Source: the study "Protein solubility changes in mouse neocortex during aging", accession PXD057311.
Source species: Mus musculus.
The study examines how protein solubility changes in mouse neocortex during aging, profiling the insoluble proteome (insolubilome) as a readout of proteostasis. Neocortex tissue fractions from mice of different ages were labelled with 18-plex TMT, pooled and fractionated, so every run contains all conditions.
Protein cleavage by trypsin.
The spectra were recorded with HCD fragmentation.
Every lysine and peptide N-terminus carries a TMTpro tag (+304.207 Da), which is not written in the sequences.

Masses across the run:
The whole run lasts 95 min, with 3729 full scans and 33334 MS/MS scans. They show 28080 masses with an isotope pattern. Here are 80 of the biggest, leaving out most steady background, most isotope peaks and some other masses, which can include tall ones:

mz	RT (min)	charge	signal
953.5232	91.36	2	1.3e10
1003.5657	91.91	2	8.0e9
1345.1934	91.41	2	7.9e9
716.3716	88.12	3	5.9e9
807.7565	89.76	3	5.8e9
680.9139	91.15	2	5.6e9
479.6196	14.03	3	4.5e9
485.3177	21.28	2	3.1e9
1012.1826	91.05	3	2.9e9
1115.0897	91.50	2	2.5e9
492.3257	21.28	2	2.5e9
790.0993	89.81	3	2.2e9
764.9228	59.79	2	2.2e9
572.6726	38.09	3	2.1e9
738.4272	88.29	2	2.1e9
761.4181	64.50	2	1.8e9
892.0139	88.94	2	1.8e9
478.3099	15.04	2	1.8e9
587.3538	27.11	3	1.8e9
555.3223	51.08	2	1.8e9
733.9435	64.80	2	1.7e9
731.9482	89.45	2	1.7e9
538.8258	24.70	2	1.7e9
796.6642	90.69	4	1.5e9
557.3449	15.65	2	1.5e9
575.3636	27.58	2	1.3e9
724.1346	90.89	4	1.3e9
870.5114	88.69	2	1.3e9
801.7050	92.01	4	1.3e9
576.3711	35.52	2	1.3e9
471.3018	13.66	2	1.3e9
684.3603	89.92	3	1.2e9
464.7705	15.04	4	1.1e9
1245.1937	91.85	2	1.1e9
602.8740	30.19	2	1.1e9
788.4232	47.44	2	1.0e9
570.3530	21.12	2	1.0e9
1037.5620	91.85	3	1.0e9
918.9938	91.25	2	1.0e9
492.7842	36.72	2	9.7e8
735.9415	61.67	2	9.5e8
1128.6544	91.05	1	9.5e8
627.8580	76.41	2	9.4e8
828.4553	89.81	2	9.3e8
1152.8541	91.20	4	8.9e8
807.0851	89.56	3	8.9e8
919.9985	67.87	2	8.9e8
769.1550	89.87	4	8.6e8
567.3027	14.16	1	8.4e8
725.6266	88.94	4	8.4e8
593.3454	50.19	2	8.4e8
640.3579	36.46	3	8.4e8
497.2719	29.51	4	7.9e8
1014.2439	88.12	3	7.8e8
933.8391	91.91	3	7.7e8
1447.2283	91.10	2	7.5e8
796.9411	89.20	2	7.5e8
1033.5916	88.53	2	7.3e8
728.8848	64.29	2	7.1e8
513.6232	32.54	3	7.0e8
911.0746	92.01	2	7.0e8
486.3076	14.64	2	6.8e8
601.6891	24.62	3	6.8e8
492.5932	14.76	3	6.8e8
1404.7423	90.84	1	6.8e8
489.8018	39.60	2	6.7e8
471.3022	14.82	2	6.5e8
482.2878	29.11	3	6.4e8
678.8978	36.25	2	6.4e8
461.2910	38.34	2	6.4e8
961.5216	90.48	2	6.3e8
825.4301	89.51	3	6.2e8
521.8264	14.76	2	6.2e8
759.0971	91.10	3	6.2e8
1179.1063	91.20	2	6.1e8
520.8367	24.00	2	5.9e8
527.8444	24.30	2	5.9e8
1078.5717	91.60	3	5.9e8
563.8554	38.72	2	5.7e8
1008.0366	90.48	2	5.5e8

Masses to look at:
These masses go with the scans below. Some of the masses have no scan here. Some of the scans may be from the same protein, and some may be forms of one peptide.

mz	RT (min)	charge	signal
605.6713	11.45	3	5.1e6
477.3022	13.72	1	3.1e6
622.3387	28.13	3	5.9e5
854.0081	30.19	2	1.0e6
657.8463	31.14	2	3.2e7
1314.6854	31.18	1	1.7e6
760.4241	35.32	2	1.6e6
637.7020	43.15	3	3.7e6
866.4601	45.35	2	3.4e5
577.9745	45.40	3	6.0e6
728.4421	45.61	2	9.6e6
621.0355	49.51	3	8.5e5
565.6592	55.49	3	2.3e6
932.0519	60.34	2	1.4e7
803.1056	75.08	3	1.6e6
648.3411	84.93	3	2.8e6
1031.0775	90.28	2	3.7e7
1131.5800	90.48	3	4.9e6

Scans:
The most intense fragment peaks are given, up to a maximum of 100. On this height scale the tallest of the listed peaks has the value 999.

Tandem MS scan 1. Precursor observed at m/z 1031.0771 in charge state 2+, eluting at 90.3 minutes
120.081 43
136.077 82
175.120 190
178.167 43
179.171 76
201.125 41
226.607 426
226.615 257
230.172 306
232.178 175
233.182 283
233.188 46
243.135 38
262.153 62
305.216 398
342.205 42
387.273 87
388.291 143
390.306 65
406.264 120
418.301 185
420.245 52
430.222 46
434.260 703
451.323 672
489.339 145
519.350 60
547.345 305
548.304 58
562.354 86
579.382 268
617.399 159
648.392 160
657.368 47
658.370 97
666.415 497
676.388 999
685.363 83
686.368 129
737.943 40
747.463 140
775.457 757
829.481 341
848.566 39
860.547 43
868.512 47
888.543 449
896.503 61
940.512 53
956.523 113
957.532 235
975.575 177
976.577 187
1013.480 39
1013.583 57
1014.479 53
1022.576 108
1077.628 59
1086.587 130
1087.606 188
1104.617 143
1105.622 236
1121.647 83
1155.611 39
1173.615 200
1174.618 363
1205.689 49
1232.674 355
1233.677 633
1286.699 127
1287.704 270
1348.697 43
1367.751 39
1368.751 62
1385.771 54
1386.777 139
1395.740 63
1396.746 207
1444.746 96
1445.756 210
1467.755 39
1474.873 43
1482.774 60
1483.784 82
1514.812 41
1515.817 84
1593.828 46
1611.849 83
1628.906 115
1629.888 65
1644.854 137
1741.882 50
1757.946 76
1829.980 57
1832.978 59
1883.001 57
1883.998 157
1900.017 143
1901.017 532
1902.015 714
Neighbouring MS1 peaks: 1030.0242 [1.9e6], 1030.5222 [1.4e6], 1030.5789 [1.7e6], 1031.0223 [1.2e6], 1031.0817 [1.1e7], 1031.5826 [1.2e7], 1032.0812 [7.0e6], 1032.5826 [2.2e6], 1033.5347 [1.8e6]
Candidate: ELEVLSEQYSQK
Assignment confidence: 99%
Fragment annotation: b3 = 676.39; b4 = 775.46; b1 = 434.26; y1 = 451.32; y3 = 666.42; b5 = 888.54; whole tag = 305.22; b8 = 1232.67; y4 = 829.48; b2 = 547.35; y2 = 579.38; y5 = 957.53; y7 = 1173.62; b6 iso1 = 976.58; b6 = 975.58; a3 = 648.39; b7 = 1104.62; a4 = 747.46; y6 = 1086.59; y8 = 1286.70; a1 = 406.26; y2-NH3 = 562.35; imm Y = 136.08; b10 iso1 = 1483.78; b9 = 1395.74; y9-NH3 = 1368.75; a2 = 519.35; b10 = 1482.77; y9 = 1385.77; y5-NH3 = 940.51; a5 = 860.55; LEV internal = 342.21; y10 = 1514.81; LS internal = 201.13; y7-H2O = 1155.61; y9-H2O = 1367.75; LE internal = 243.14

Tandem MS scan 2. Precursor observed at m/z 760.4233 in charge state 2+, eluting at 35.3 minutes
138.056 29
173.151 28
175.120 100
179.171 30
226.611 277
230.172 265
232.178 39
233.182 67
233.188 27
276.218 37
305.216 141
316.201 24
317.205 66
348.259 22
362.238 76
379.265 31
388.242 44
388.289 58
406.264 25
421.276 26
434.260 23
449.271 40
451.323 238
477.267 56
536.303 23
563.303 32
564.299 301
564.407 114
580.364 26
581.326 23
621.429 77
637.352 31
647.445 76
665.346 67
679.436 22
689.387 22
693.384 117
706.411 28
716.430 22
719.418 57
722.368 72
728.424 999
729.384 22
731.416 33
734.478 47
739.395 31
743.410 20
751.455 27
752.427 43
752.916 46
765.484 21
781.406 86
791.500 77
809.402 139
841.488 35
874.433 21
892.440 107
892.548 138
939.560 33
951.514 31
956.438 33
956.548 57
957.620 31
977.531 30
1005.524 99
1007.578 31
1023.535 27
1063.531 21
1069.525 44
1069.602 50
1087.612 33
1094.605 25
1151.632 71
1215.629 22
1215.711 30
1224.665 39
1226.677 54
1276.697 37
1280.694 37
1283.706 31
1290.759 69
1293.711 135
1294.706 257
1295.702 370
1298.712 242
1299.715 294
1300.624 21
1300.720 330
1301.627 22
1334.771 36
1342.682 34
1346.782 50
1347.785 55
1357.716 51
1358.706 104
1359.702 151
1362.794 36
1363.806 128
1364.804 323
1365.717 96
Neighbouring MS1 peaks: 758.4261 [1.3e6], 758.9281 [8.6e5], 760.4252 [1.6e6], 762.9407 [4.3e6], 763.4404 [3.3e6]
Candidate: GSDTGSM(ox)LK
Assignment confidence: 90%
Fragment annotation: precursor-CH4SO++ = 728.42; b3 = 564.30; y1 = 451.32; whole tag = 305.22; b6 = 809.40; y6-CH4SO = 892.55; y2 = 564.41; b7-CH4SO = 892.44; b8-CH4SO = 1005.52; a6 = 781.41; y5-CH4SO = 791.50; y3-CH4SO = 647.45; b1 = 362.24; b5 = 722.37; b4 = 665.35; y6 = 956.55; y4-CH4SO = 734.48; b8 = 1069.53; b2 = 449.27; b7 = 956.44; a4 = 637.35; y7-CH4SO = 1007.58; a2 = 421.28; y8-CH4SO = 1094.61; a3 = 536.30

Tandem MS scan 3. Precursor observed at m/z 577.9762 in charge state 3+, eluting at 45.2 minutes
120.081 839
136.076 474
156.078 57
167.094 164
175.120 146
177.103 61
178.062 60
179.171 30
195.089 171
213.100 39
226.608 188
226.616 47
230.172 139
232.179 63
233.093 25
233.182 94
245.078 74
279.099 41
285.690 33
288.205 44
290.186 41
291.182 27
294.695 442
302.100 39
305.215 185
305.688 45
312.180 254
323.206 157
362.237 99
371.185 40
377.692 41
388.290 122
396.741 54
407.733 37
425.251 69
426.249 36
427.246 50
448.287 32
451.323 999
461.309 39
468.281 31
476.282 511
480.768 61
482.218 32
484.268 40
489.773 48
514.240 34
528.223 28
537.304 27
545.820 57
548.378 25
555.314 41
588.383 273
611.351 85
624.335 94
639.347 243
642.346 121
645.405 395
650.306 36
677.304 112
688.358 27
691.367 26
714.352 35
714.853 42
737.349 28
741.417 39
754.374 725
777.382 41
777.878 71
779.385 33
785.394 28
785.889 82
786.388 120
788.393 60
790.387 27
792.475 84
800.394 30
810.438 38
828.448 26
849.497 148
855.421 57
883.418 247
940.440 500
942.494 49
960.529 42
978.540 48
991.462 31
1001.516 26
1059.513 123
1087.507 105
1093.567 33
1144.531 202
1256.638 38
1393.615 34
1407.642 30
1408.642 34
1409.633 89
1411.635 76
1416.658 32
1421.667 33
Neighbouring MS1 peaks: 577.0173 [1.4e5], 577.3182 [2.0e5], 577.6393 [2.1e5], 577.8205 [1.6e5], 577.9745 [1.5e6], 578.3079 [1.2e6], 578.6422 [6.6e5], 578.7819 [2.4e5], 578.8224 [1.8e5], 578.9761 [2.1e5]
Candidate: GNYDEGFGHK
Assignment confidence: 99%
Fragment annotation: y1 = 451.32; imm F = 120.08; b4 = 754.37; b2 = 476.28; b6 = 940.44; imm Y = 136.08; y2++ = 294.70; y3 = 645.41; y2 = 588.38; b5 = 883.42; b3 = 639.35; b8 = 1144.53; whole tag = 305.22; GH internal = 195.09; GH-CO internal = 167.09; y3++ = 323.21; y5 = 849.50; a7 = 1059.51; b7 = 1087.51; b1 = 362.24; a3 = 611.35; y4 = 792.48; DE internal = 245.08; y5++ = 425.25; y6-H2O++ = 480.77; a5 = 855.42; y4++ = 396.74; y6++ = 489.77; y6 = 978.54; y6-H2O = 960.53; YD internal = 279.10; DEG internal = 302.10; y8 = 1256.64; y7 = 1093.57; a2 = 448.29; b4-NH3 = 737.35

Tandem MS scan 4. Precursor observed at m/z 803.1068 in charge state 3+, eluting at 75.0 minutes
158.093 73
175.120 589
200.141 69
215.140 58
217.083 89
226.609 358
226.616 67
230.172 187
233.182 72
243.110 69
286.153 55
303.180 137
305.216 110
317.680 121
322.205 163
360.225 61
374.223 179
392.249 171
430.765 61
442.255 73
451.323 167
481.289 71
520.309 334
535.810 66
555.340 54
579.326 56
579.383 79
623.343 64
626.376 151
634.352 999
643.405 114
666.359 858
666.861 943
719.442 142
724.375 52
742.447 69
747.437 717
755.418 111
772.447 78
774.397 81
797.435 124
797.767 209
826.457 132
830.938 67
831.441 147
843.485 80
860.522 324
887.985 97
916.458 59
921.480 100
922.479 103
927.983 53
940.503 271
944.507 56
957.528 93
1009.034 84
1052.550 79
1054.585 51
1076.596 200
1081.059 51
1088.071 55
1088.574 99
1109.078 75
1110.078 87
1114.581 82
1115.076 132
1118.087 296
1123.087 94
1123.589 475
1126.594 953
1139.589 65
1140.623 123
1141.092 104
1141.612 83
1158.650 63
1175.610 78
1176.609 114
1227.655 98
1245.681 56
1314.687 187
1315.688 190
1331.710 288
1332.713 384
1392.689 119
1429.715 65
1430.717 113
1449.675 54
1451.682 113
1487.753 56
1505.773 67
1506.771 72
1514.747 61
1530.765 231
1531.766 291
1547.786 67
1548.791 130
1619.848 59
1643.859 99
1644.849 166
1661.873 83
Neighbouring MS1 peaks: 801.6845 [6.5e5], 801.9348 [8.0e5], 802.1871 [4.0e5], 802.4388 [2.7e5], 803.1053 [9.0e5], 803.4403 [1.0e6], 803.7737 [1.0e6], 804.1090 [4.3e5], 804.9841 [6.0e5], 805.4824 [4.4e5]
Candidate: SQNIITDSSSLNAEAIRQR
Assignment confidence: 99%
Fragment annotation: b3 = 634.35; y12++ iso1 = 666.86; y12++ = 666.36; b4 = 747.44; y1 = 175.12; y12 iso1 = 1332.71; b2 = 520.31; b5 = 860.52; y14-NH3 iso1 = 1531.77; y12 = 1331.71; y8-NH3 = 940.50; y14-NH3 = 1530.77; precursor-NH3+++ iso1 = 797.77; b7 = 1076.60; y12-NH3 iso1 = 1315.69; y12-NH3 = 1314.69; b1 = 392.25; y15-NH3 iso1 = 1644.85; y5++ = 322.21; y5-NH3 = 626.38; a4 = 719.44; y2 = 303.18; y7-NH3 = 826.46; precursor-NH3+++ = 797.44; y10-NH3 = 1140.62; y5 = 643.41; y6-NH3 = 755.42; whole tag = 305.22; y15-NH3 = 1643.86; y11-NH3 = 1227.66; y8 = 957.53; TD internal = 217.08; y14++ = 774.40; y7 = 843.49; y6 = 772.45; y1-NH3 = 158.09; y3-NH3 = 442.26; QN internal = 243.11; y15++ = 830.94; y14 = 1547.79; y9++ = 535.81; y13-NH3 = 1429.72; IT internal = 215.14; y17++ = 944.51; y10++ = 579.33; y2-NH3 = 286.15; y4-NH3 = 555.34

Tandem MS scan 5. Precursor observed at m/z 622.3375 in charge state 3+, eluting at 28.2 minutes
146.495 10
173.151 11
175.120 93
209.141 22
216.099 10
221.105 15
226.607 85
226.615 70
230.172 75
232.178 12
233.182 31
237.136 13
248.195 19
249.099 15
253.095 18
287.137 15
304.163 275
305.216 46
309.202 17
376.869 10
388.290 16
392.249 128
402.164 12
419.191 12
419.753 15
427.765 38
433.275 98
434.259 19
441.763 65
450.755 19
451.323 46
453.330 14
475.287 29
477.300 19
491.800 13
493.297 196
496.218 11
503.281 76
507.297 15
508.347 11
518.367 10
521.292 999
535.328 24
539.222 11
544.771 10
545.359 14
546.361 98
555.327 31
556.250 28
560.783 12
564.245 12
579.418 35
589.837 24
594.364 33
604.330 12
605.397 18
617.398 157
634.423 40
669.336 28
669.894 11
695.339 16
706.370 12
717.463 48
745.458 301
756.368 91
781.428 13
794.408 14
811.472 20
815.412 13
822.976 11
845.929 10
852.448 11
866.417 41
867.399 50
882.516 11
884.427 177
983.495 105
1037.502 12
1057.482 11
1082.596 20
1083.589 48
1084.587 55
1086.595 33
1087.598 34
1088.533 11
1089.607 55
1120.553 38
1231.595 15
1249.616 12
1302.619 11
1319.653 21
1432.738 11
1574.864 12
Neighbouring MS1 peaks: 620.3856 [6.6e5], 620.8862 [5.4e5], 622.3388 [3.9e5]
Candidate: QLAQHVQSLHDER
Assignment confidence: 90%
Fragment annotation: b4 = 745.46; y2 = 304.16; y7 = 884.43; b3 = 617.40; y8 = 983.50; b2 = 546.36; b1 = 433.28; y1 = 175.12; y6 = 756.37; b5++ = 441.76; y7-NH3 = 867.40; a4 = 717.46; whole tag = 305.22; y7-H2O = 866.42; y9 = 1120.55; b7++ = 555.33; y4 = 556.25; y5 = 669.34; b8-H2O++ = 589.84; y11 = 1319.65; y2-NH3 = 287.14; y10-NH3 = 1231.60; b11++ = 781.43; y3 = 419.19; y9++ = 560.78; y3-NH3 = 402.16; y4-NH3 = 539.22; y12 = 1432.74; y11-NH3 = 1302.62; b5 = 882.52; a2 = 518.37

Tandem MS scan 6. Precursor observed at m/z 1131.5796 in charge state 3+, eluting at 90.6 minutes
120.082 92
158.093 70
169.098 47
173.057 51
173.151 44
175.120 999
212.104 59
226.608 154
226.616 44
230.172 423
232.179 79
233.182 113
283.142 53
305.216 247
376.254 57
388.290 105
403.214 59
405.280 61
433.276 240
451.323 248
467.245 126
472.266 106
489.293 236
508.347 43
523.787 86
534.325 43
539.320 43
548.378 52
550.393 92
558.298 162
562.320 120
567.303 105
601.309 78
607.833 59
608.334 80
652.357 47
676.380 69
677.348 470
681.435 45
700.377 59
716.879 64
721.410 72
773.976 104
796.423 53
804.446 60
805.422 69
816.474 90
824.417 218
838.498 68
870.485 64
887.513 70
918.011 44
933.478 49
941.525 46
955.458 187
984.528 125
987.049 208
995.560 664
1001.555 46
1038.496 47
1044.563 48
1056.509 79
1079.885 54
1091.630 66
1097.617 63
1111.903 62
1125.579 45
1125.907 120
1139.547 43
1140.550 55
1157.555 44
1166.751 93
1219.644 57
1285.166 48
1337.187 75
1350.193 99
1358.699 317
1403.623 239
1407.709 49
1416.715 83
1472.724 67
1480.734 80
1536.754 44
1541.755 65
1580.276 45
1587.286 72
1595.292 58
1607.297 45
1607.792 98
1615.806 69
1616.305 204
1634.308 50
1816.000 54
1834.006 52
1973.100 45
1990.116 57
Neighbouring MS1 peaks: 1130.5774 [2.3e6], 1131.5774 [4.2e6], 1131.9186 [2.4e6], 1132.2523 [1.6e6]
Candidate: QEDFMTTMDANEEKINAVVETGRR
Assignment confidence: 99%
Fragment annotation: y1 = 175.12; y15++ = 995.56; b3 = 677.35; y21++ = 1358.70; whole tag = 305.22; b1 = 433.28; b9 = 1403.62; y4 = 489.29; b4 = 824.42; y15-NH3++ = 987.05; b5 = 955.46; y9-NH3 = 984.53; b2 = 562.32; precursor-NH3+++ = 1125.91; y4-NH3 = 472.27; y11++ = 773.98; y21-NH3++ = 1350.19; imm F = 120.08; y7 = 816.47; y23++ = 1480.73; b6 = 1056.51; y5-NH3 = 601.31; y1-NH3 = 158.09; y8 = 887.51; y12++ = 838.50; y8-NH3 = 870.49; y10-NH3 = 1097.62; a1 = 405.28; y6-NH3 = 700.38; y19++ = 1219.64; y15 = 1990.12; b7-H2O iso1 = 1140.55; a4 = 796.42; y22-NH3++ = 1407.71; y16-NH3++ = 1044.56; y20++ = 1285.17; b6-H2O = 1038.50; y9 = 1001.56; y15-NH3 = 1973.10; precursor-H2O+++ = 1125.58; b7 = 1157.56; a2 = 534.33; b7-H2O = 1139.55

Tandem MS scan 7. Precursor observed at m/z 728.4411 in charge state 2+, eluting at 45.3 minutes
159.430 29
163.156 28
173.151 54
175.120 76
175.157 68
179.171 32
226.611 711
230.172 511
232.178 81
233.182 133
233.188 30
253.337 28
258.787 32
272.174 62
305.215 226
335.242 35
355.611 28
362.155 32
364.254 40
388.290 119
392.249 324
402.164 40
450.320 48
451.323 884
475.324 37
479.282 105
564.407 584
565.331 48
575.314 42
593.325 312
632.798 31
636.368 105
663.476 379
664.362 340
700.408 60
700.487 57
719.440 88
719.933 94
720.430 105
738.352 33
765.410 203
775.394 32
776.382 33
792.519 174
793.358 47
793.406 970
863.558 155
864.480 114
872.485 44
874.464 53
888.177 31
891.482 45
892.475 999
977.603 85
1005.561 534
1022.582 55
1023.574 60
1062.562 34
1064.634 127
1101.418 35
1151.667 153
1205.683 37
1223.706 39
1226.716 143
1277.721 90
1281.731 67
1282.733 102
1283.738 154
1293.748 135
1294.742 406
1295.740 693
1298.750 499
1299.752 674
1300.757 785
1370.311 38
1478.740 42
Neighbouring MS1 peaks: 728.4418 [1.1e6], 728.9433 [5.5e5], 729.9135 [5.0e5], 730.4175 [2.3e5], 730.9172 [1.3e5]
Candidate: SSNAEVIK
Assignment confidence: 99%
Fragment annotation: b6 = 892.48; b5 = 793.41; y1 = 451.32; y2 = 564.41; b7 = 1005.56; y3 = 663.48; b4 = 664.36; b1 = 392.25; b3 = 593.33; whole tag = 305.22; a5 = 765.41; y4 = 792.52; y5 = 863.56; y7 = 1064.63; a6 = 864.48; a4 = 636.37; precursor-NH3++ iso1 = 720.43; b2 = 479.28; precursor-NH3++ = 719.93; precursor-H2O++ = 719.44; y6 = 977.60; b6-H2O = 874.46; a3 = 565.33; b3-H2O = 575.31; a1 = 364.25; SNAE internal = 402.16; b5-NH3 = 776.38; b5-H2O = 775.39

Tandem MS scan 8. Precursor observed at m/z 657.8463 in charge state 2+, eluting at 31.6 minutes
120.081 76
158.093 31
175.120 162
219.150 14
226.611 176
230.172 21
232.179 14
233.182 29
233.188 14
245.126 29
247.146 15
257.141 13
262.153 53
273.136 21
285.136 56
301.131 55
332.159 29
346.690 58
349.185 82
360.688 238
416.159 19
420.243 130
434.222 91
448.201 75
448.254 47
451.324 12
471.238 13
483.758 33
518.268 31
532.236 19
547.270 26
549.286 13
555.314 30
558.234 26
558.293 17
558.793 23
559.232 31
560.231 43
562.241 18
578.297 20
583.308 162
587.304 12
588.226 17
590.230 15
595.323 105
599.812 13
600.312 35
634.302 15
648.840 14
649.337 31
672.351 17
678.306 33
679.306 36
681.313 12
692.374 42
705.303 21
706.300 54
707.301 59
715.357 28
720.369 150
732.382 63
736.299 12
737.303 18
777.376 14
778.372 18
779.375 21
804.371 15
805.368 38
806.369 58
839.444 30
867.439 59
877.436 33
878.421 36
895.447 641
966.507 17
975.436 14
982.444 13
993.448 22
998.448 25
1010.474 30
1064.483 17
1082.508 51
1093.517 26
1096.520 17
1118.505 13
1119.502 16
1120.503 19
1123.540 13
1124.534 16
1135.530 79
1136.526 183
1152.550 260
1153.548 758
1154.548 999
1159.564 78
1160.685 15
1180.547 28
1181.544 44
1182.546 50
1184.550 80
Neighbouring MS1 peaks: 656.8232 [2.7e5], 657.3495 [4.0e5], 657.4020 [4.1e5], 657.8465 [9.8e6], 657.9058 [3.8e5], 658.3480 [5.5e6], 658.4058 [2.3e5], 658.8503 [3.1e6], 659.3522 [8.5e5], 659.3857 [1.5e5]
Candidate: DYHFVSSR
Assignment confidence: 99%
Fragment annotation: y7 = 895.45; b2 = 583.31; y1 = 175.12; b3 = 720.37; b1 = 420.24; y5 = 595.32; b4++ = 434.22; y3 = 349.19; imm F = 120.08; YHF internal = 448.20; y6 = 732.38; b4 = 867.44; y2 = 262.15; y4 = 448.25; a3 = 692.37; y7-NH3 = 878.42; b5++ = 483.76; y7-H2O = 877.44; precursor-NH3++ = 649.34; b6-H2O++ = 518.27; y1-NH3 = 158.09; a4 = 839.44; a2 = 555.31; y2-NH3 = 245.13; y3-NH3 = 332.16; y6-NH3 = 715.36; YHFV internal = 547.27; y5-NH3 = 578.30; b5 = 966.51; precursor-H2O++ = 648.84; HFVS internal = 471.24

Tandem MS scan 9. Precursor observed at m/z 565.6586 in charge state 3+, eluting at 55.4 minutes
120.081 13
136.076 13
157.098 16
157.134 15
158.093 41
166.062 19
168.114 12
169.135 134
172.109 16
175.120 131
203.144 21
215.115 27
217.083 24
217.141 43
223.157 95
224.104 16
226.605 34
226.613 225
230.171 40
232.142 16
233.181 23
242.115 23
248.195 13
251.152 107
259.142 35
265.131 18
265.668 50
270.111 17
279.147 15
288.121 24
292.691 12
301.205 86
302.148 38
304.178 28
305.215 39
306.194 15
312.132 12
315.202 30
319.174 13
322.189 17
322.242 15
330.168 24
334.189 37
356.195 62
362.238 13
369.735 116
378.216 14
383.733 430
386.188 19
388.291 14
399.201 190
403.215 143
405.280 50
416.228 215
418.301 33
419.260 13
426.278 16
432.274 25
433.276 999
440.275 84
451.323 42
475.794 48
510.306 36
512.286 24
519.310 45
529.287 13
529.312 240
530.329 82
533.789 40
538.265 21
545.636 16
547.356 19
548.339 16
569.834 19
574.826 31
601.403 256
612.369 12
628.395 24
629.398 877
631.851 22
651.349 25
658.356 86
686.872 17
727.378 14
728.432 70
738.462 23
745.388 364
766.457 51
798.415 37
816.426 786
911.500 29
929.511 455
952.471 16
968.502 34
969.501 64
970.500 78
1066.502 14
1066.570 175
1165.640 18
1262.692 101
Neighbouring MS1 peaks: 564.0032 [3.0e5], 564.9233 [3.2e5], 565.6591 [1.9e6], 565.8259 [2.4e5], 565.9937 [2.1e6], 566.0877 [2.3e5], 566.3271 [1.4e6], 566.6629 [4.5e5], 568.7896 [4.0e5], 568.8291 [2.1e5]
Candidate: QPVHLASELPSGR
Assignment confidence: 99%
Fragment annotation: b1 = 433.28; b3 = 629.40; y8 = 816.43; y9 = 929.51; b4++ = 383.73; y7 = 745.39; a3 = 601.40; y5 = 529.31; y4 = 416.23; y4-NH3 = 399.20; y10 = 1066.57; y1 = 175.12; HL internal = 251.15; y12 = 1262.69; HL-CO internal = 223.16; y6 = 658.36; b5++ = 440.28; b2 = 530.33; y10+++ = 356.20; b4 = 766.46; a1 = 405.28; b6++ = 475.79; b7++ = 519.31; y1-NH3 = 158.09; y10++ = 533.79; whole tag = 305.22; y3-NH3 = 302.15; PVH internal = 334.19; y8-H2O = 798.42; b7-H2O++ = 510.31; b8-H2O++ = 574.83; y9-H2O = 911.50; y2-NH3 = 215.12; ASE internal = 288.12; SEL internal = 330.17; y5-NH3 = 512.29; SE internal = 217.08; a4 = 738.46; PSG internal = 242.12; y12++ = 631.85; y11 = 1165.64; HLA internal = 322.19; ASE-H2O internal = 270.11; y2 = 232.14; PSG-H2O internal = 224.10; y7-H2O = 727.38; y3 = 319.17; b3-NH3 = 612.37

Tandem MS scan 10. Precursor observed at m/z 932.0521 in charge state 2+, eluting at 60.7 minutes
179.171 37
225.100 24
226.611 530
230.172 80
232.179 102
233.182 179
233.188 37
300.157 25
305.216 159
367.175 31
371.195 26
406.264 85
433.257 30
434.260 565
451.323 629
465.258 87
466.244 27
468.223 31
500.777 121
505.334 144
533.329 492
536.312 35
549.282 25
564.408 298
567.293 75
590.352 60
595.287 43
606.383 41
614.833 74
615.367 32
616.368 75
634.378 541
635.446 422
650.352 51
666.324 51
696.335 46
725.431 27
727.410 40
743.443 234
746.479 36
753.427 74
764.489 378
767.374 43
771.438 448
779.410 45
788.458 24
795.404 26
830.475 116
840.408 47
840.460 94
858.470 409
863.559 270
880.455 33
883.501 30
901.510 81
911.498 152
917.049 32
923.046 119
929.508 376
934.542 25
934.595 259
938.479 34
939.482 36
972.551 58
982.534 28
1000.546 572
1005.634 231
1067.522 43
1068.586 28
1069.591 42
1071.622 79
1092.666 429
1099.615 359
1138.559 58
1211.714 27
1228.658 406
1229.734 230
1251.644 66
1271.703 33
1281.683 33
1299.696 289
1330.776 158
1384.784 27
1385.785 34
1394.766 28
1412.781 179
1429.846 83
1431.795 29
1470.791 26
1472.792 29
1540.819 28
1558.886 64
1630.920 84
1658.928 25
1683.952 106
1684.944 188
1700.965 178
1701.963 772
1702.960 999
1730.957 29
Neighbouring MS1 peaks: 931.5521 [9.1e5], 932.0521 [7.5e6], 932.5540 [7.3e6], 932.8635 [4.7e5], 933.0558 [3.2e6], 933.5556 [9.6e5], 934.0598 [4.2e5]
Candidate: EVTHSAAVEALK
Assignment confidence: 99%
Fragment annotation: y1 = 451.32; b7 = 1000.55; b1 = 434.26; b3 = 634.38; b2 = 533.33; b4 = 771.44; y8 = 1092.67; y3 = 635.45; b5 = 858.47; b9 = 1228.66; y4 = 764.49; b6 = 929.51; b8 = 1099.62; y2 = 564.41; b10 = 1299.70; y5 = 863.56; y6 = 934.60; a4 = 743.44; y7 = 1005.63; y9 = 1229.73; b11 = 1412.78; whole tag = 305.22; y10 = 1330.78; b6-H2O = 911.50; a2 = 505.33; b7++ = 500.78; precursor-H2O++ = 923.05; a5 = 830.48; b5-H2O = 840.46; b6++ = 465.26; a1 = 406.26; y11 = 1429.85; a6 = 901.51; a8 = 1071.62; b3-H2O = 616.37; b4-H2O = 753.43; b9++ = 614.83; a7 = 972.55; b10++ = 650.35; a3 = 606.38; y4-H2O = 746.48; a11 iso1 = 1385.79; b10-H2O = 1281.68; a10 = 1271.70; y9++ = 615.37; HSAA internal = 367.18; b11-H2O = 1394.77; b7-H2O = 982.53; y9-H2O = 1211.71; a11 = 1384.78; AAVE internal = 371.20; AVE internal = 300.16; HS internal = 225.10

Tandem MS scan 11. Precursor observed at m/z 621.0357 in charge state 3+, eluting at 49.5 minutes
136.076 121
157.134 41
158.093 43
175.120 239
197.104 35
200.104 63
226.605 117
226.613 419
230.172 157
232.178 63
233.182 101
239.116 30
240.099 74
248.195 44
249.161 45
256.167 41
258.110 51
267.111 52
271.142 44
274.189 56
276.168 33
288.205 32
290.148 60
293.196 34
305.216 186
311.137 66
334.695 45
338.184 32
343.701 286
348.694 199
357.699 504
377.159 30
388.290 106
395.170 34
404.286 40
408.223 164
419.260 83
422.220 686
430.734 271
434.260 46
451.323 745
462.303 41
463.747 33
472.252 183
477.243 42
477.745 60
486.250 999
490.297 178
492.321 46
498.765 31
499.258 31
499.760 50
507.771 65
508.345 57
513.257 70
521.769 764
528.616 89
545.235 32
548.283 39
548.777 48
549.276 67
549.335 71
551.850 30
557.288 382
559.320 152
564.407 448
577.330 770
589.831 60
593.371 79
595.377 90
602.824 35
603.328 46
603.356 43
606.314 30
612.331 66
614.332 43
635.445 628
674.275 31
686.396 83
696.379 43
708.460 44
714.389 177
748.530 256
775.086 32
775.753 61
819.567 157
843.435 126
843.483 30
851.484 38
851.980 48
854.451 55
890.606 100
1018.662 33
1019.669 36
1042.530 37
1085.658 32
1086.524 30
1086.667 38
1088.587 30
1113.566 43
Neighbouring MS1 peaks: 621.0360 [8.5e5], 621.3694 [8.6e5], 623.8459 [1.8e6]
Candidate: NASHEQAAIALK
Assignment confidence: 99%
Fragment annotation: b6++ = 486.25; b3 = 577.33; b7++ = 521.77; y1 = 451.32; b5++ = 422.22; y3 = 635.45; b4++ = 357.70; y2 = 564.41; b8++ = 557.29; y4 = 748.53; b4-H2O++ = 348.69; whole tag = 305.22; b2 = 490.30; b4 = 714.39; y5 = 819.57; b3-H2O = 559.32; b5 = 843.44; y6 = 890.61; b1 = 419.26; a4 = 686.40; EQ-H2O internal = 240.10; a3 = 549.34; b7-NH3++ = 513.26; QA internal = 200.10; HE internal = 267.11; EQ internal = 258.11; b8-NH3++ = 548.78; QAA internal = 271.14; b8 = 1113.57; b4-H2O = 696.38; b6-H2O++ = 477.24; AAI internal = 256.17; a2 = 462.30; b8-H2O++ = 548.28; b7 = 1042.53; y7 iso1 = 1019.67; HEQ internal = 395.17; y7 = 1018.66; HE-CO internal = 239.12; HEQ-H2O internal = 377.16

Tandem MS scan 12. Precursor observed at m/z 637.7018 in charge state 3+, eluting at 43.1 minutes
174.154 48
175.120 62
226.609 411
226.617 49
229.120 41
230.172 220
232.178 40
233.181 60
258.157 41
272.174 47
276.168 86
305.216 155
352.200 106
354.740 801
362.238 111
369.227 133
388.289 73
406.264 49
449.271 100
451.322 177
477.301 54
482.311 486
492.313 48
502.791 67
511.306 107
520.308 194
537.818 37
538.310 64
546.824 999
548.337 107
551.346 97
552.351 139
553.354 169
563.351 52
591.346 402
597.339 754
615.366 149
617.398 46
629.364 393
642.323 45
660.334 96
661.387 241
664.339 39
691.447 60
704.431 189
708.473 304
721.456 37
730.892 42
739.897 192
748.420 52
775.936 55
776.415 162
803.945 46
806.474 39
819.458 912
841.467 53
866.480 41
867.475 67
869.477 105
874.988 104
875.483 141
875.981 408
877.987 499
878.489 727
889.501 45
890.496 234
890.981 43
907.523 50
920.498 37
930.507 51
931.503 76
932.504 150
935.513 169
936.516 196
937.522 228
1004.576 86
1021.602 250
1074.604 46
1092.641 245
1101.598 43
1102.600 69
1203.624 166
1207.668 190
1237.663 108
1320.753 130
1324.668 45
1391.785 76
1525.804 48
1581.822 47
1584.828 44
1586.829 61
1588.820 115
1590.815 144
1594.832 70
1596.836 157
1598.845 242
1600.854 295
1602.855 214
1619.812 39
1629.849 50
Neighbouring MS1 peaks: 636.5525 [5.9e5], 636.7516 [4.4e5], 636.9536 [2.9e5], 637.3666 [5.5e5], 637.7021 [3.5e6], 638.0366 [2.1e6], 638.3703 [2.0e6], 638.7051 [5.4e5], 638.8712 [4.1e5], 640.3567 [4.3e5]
Candidate: GSAALDAPTDTRK
Assignment confidence: 99%
Fragment annotation: y7++ = 546.82; b6 = 819.46; y3++ = 354.74; b4 = 591.35; y3 = 708.47; y6 = 1021.60; y7 = 1092.64; b7 = 890.50; b3 = 520.31; y8 = 1207.67; b5 = 704.43; y1 = 451.32; b10 = 1203.62; whole tag = 305.22; y9 = 1320.75; b1 = 362.24; y6++ = 511.31; b2 = 449.27; y6-NH3 = 1004.58; y10 = 1391.79; y6-NH3++ = 502.79; y7-NH3++ = 538.31; y3-NH3 = 691.45; a4 = 563.35; y5-NH3 = 907.52; a3 = 492.31; b12++ = 730.89; y4-NH3 = 806.47; y7-H2O++ = 537.82

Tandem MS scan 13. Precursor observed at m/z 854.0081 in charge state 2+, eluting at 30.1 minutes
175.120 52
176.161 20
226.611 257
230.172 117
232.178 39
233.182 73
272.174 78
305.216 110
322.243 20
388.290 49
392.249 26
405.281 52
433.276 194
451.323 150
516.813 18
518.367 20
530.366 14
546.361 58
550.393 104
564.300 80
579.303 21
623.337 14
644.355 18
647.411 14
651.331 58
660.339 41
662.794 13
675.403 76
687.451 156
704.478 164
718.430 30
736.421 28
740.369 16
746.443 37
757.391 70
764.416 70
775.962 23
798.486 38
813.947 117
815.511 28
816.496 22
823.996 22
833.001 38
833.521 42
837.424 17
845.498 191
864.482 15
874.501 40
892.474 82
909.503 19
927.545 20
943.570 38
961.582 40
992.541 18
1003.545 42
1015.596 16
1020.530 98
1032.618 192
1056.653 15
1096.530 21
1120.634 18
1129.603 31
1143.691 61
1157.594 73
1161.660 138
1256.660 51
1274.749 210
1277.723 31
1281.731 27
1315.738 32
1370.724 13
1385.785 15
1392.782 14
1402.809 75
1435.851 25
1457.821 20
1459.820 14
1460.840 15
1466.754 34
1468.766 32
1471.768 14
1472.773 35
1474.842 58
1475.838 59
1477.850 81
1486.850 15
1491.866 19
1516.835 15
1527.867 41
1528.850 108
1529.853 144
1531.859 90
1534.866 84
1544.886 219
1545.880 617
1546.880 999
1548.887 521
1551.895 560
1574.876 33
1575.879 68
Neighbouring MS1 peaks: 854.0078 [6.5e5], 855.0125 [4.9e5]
Candidate: QIEAQEKPR
Assignment confidence: 99%
Fragment annotation: y8 = 1274.75; b1 = 433.28; y6 = 1032.62; precursor-NH3++ = 845.50; y3 = 704.48; y3-NH3 = 687.45; y7 = 1161.66; whole tag = 305.22; y2 = 272.17; b3 = 675.40; b2 = 546.36; y1 = 175.12; a1 = 405.28; y4 = 833.52; b6 = 1003.55; b5 = 874.50; y5 = 961.58; y5-H2O = 943.57; b4 = 746.44; b7++ = 718.43; y4-H2O = 815.51; b7 = 1435.85; y4-NH3 = 816.50; a2 = 518.37; y6++ = 516.81; y6-NH3 = 1015.60; a3 = 647.41

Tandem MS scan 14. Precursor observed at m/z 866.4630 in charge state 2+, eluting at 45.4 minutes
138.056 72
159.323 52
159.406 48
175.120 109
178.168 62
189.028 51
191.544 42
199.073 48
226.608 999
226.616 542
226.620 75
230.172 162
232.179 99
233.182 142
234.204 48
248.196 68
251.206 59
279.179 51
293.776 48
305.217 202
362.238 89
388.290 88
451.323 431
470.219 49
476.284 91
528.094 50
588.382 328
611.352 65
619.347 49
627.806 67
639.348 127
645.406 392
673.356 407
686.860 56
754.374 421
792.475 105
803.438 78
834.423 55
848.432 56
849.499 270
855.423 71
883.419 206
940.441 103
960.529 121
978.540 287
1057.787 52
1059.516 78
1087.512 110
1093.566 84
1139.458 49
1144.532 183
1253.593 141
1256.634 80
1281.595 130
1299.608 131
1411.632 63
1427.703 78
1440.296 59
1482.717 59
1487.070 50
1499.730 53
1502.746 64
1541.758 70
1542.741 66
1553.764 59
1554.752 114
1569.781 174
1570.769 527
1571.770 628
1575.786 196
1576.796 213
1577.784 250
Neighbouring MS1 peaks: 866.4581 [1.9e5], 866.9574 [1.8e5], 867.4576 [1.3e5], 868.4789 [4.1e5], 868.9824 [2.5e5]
The same neutral mass as scan 3, at another charge and at about the same time. Recurring here: that scan's y1, y2, y3, y4, y5, y6, y7 and y8.
Candidate: GNYDEGFGHK
Assignment confidence: 90%
Fragment annotation: y1 = 451.32; b4 = 754.37; y3 = 645.41; y2 = 588.38; y6 = 978.54; y5 = 849.50; b5 = 883.42; whole tag = 305.22; b8 = 1144.53; a9 = 1253.59; b9 = 1281.60; b3 = 639.35; y6-H2O = 960.53; b7 = 1087.51; y4 = 792.48; b6 = 940.44; b2 = 476.28; b1 = 362.24; y7 = 1093.57; y8 = 1256.63; a7 = 1059.52; a5 = 855.42; a3 = 611.35

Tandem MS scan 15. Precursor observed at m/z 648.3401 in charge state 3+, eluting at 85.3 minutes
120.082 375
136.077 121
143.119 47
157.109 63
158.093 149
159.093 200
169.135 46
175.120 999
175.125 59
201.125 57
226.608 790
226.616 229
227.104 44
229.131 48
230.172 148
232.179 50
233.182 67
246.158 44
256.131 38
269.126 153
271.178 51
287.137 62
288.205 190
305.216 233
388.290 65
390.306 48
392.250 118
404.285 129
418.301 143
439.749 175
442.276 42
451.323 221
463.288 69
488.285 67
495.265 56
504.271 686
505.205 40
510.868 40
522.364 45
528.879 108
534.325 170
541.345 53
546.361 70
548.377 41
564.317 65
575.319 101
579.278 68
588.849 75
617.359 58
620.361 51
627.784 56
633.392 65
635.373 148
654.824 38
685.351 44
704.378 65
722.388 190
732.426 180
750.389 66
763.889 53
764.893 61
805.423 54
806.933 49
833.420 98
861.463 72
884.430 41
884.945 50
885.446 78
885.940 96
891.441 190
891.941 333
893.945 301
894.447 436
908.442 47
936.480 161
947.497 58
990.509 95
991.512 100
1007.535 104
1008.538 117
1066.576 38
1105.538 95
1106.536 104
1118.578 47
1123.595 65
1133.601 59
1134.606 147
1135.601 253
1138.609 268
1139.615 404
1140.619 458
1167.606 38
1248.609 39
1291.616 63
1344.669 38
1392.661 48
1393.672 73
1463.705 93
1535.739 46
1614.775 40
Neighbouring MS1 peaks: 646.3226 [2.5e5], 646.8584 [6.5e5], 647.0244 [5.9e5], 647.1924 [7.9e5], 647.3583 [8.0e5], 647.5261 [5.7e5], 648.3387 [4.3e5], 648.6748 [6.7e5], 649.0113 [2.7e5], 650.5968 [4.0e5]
Candidate: SAATWDERFSALER
Assignment confidence: 99%
Fragment annotation: y1 = 175.12; y8++ = 504.27; imm F = 120.08; whole tag = 305.22; imm W = 159.09; y6 = 722.39; y7++ = 439.75; b3 = 534.33; b6 = 936.48; y1-NH3 = 158.09; b4 = 635.37; b1 = 392.25; y8 iso1 = 1008.54; y8 = 1007.54; y9-NH3 iso1 = 1106.54; y5 = 575.32; y8-NH3 iso1 = 991.51; b13++ iso2 = 885.94; y9-NH3 = 1105.54; y8-NH3 = 990.51; y12-NH3 = 1463.71; b13++ iso1 = 885.45; y11-NH3 iso1 = 1393.67; y7-NH3 = 861.46; b2 = 463.29; y4 = 488.29; y6-H2O = 704.38; y10-NH3 = 1291.62; y1-H2O = 157.11; y2-NH3 = 287.14; b4-H2O = 617.36; y8-H2O++ = 495.27; b11++ = 763.89; b13++ = 884.95; y11-NH3 = 1392.66; y10++ = 654.82

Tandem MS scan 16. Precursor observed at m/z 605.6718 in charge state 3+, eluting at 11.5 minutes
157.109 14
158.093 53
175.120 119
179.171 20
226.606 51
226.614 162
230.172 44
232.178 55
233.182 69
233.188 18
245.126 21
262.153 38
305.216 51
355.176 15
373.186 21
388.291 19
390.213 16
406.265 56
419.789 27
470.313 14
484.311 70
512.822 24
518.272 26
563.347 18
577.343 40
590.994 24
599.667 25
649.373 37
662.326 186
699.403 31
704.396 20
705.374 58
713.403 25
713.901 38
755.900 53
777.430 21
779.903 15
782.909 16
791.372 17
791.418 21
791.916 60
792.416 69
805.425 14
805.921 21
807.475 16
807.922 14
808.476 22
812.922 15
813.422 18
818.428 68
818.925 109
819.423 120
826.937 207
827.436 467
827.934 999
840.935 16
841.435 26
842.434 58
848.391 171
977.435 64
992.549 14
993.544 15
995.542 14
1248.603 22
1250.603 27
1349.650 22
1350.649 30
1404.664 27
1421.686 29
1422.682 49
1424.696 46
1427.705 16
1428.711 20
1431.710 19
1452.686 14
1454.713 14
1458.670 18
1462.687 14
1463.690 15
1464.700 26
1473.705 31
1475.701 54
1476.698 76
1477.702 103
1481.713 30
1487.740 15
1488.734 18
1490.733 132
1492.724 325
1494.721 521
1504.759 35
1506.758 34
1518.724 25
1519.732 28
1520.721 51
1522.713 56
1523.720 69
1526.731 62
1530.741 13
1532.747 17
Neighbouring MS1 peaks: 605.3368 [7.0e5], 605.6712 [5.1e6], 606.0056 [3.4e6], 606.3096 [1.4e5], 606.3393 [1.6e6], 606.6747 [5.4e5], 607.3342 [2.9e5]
Candidate: TKEGEGSQQSR
Assignment confidence: 99%
Fragment annotation: y6 = 662.33; y8 = 848.39; y1 = 175.12; b3++ = 484.31; y9 = 977.44; y10++ = 705.37; b1 = 406.27; y1-NH3 = 158.09; whole tag = 305.22; b5++ = 577.34; y2 = 262.15; b8++ iso1 = 713.90; b7++ = 649.37; b2++ = 419.79; y4 = 518.27; b8++ = 713.40; precursor-H2O+++ = 599.67; b4++ = 512.82; y2-NH3 = 245.13; y3-NH3 = 373.19; b9++ = 777.43; b8-H2O++ = 704.40; y7 = 791.37; y3 = 390.21; y1-H2O = 157.11

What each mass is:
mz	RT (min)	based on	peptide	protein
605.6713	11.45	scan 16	TKEGEGSQQSR	Ppp1r9a
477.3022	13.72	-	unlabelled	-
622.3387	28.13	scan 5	QLAQHVQSLHDER	Mprip
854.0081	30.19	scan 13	QIEAQEKPR	Sptbn1
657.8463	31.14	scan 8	DYHFVSSR	Dlg4
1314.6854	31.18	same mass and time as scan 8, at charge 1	DYHFVSSR	Dlg4
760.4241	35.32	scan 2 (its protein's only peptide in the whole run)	GSDTGSM(ox)LK	Rps6kc1 (rests on one peptide)
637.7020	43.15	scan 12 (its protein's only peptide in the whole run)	GSAALDAPTDTRK	Ercc4 (rests on one peptide)
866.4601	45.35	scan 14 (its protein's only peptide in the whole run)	GNYDEGFGHK	Lima1 (or a close relative) (rests on one peptide)
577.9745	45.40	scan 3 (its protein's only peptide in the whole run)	GNYDEGFGHK	Lima1 (or a close relative) (rests on one peptide)
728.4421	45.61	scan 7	SSNAEVIK	a variant or close relative of Sptbn1
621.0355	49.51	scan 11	NASHEQAAIALK	Dlg4
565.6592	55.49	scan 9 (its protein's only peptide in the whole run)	QPVHLASELPSGR	Lztr1 (rests on one peptide)
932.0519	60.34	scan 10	EVTHSAAVEALK	Dlg4
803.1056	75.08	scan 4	SQNIITDSSSLNAEAIRQR	Sptbn1
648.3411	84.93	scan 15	SAATWDERFSALER	Sptbn1
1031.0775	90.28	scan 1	ELEVLSEQYSQK	Mprip
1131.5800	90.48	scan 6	QEDFMTTMDANEEKINAVVETGRR	Sptbn1

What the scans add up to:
- Scans 1 and 5: 2 peptides of Myosin phosphatase Rho-interacting protein (Mprip, Q5SWZ5). These scans cover residues 940-952 and 2050-2061 of its 2269 residues.
- Scans 4, 6, 7, 13 and 15: 5 peptides of Spectrin beta chain, non-erythrocytic 1 (Sptbn1, Q62261) or of its close relatives.
- Scans 8, 10 and 11: 3 peptides of Disks large homolog 4 (Dlg4, Q62108). These scans cover residues 127-138, 369-380 and 579-586 of its 724 residues.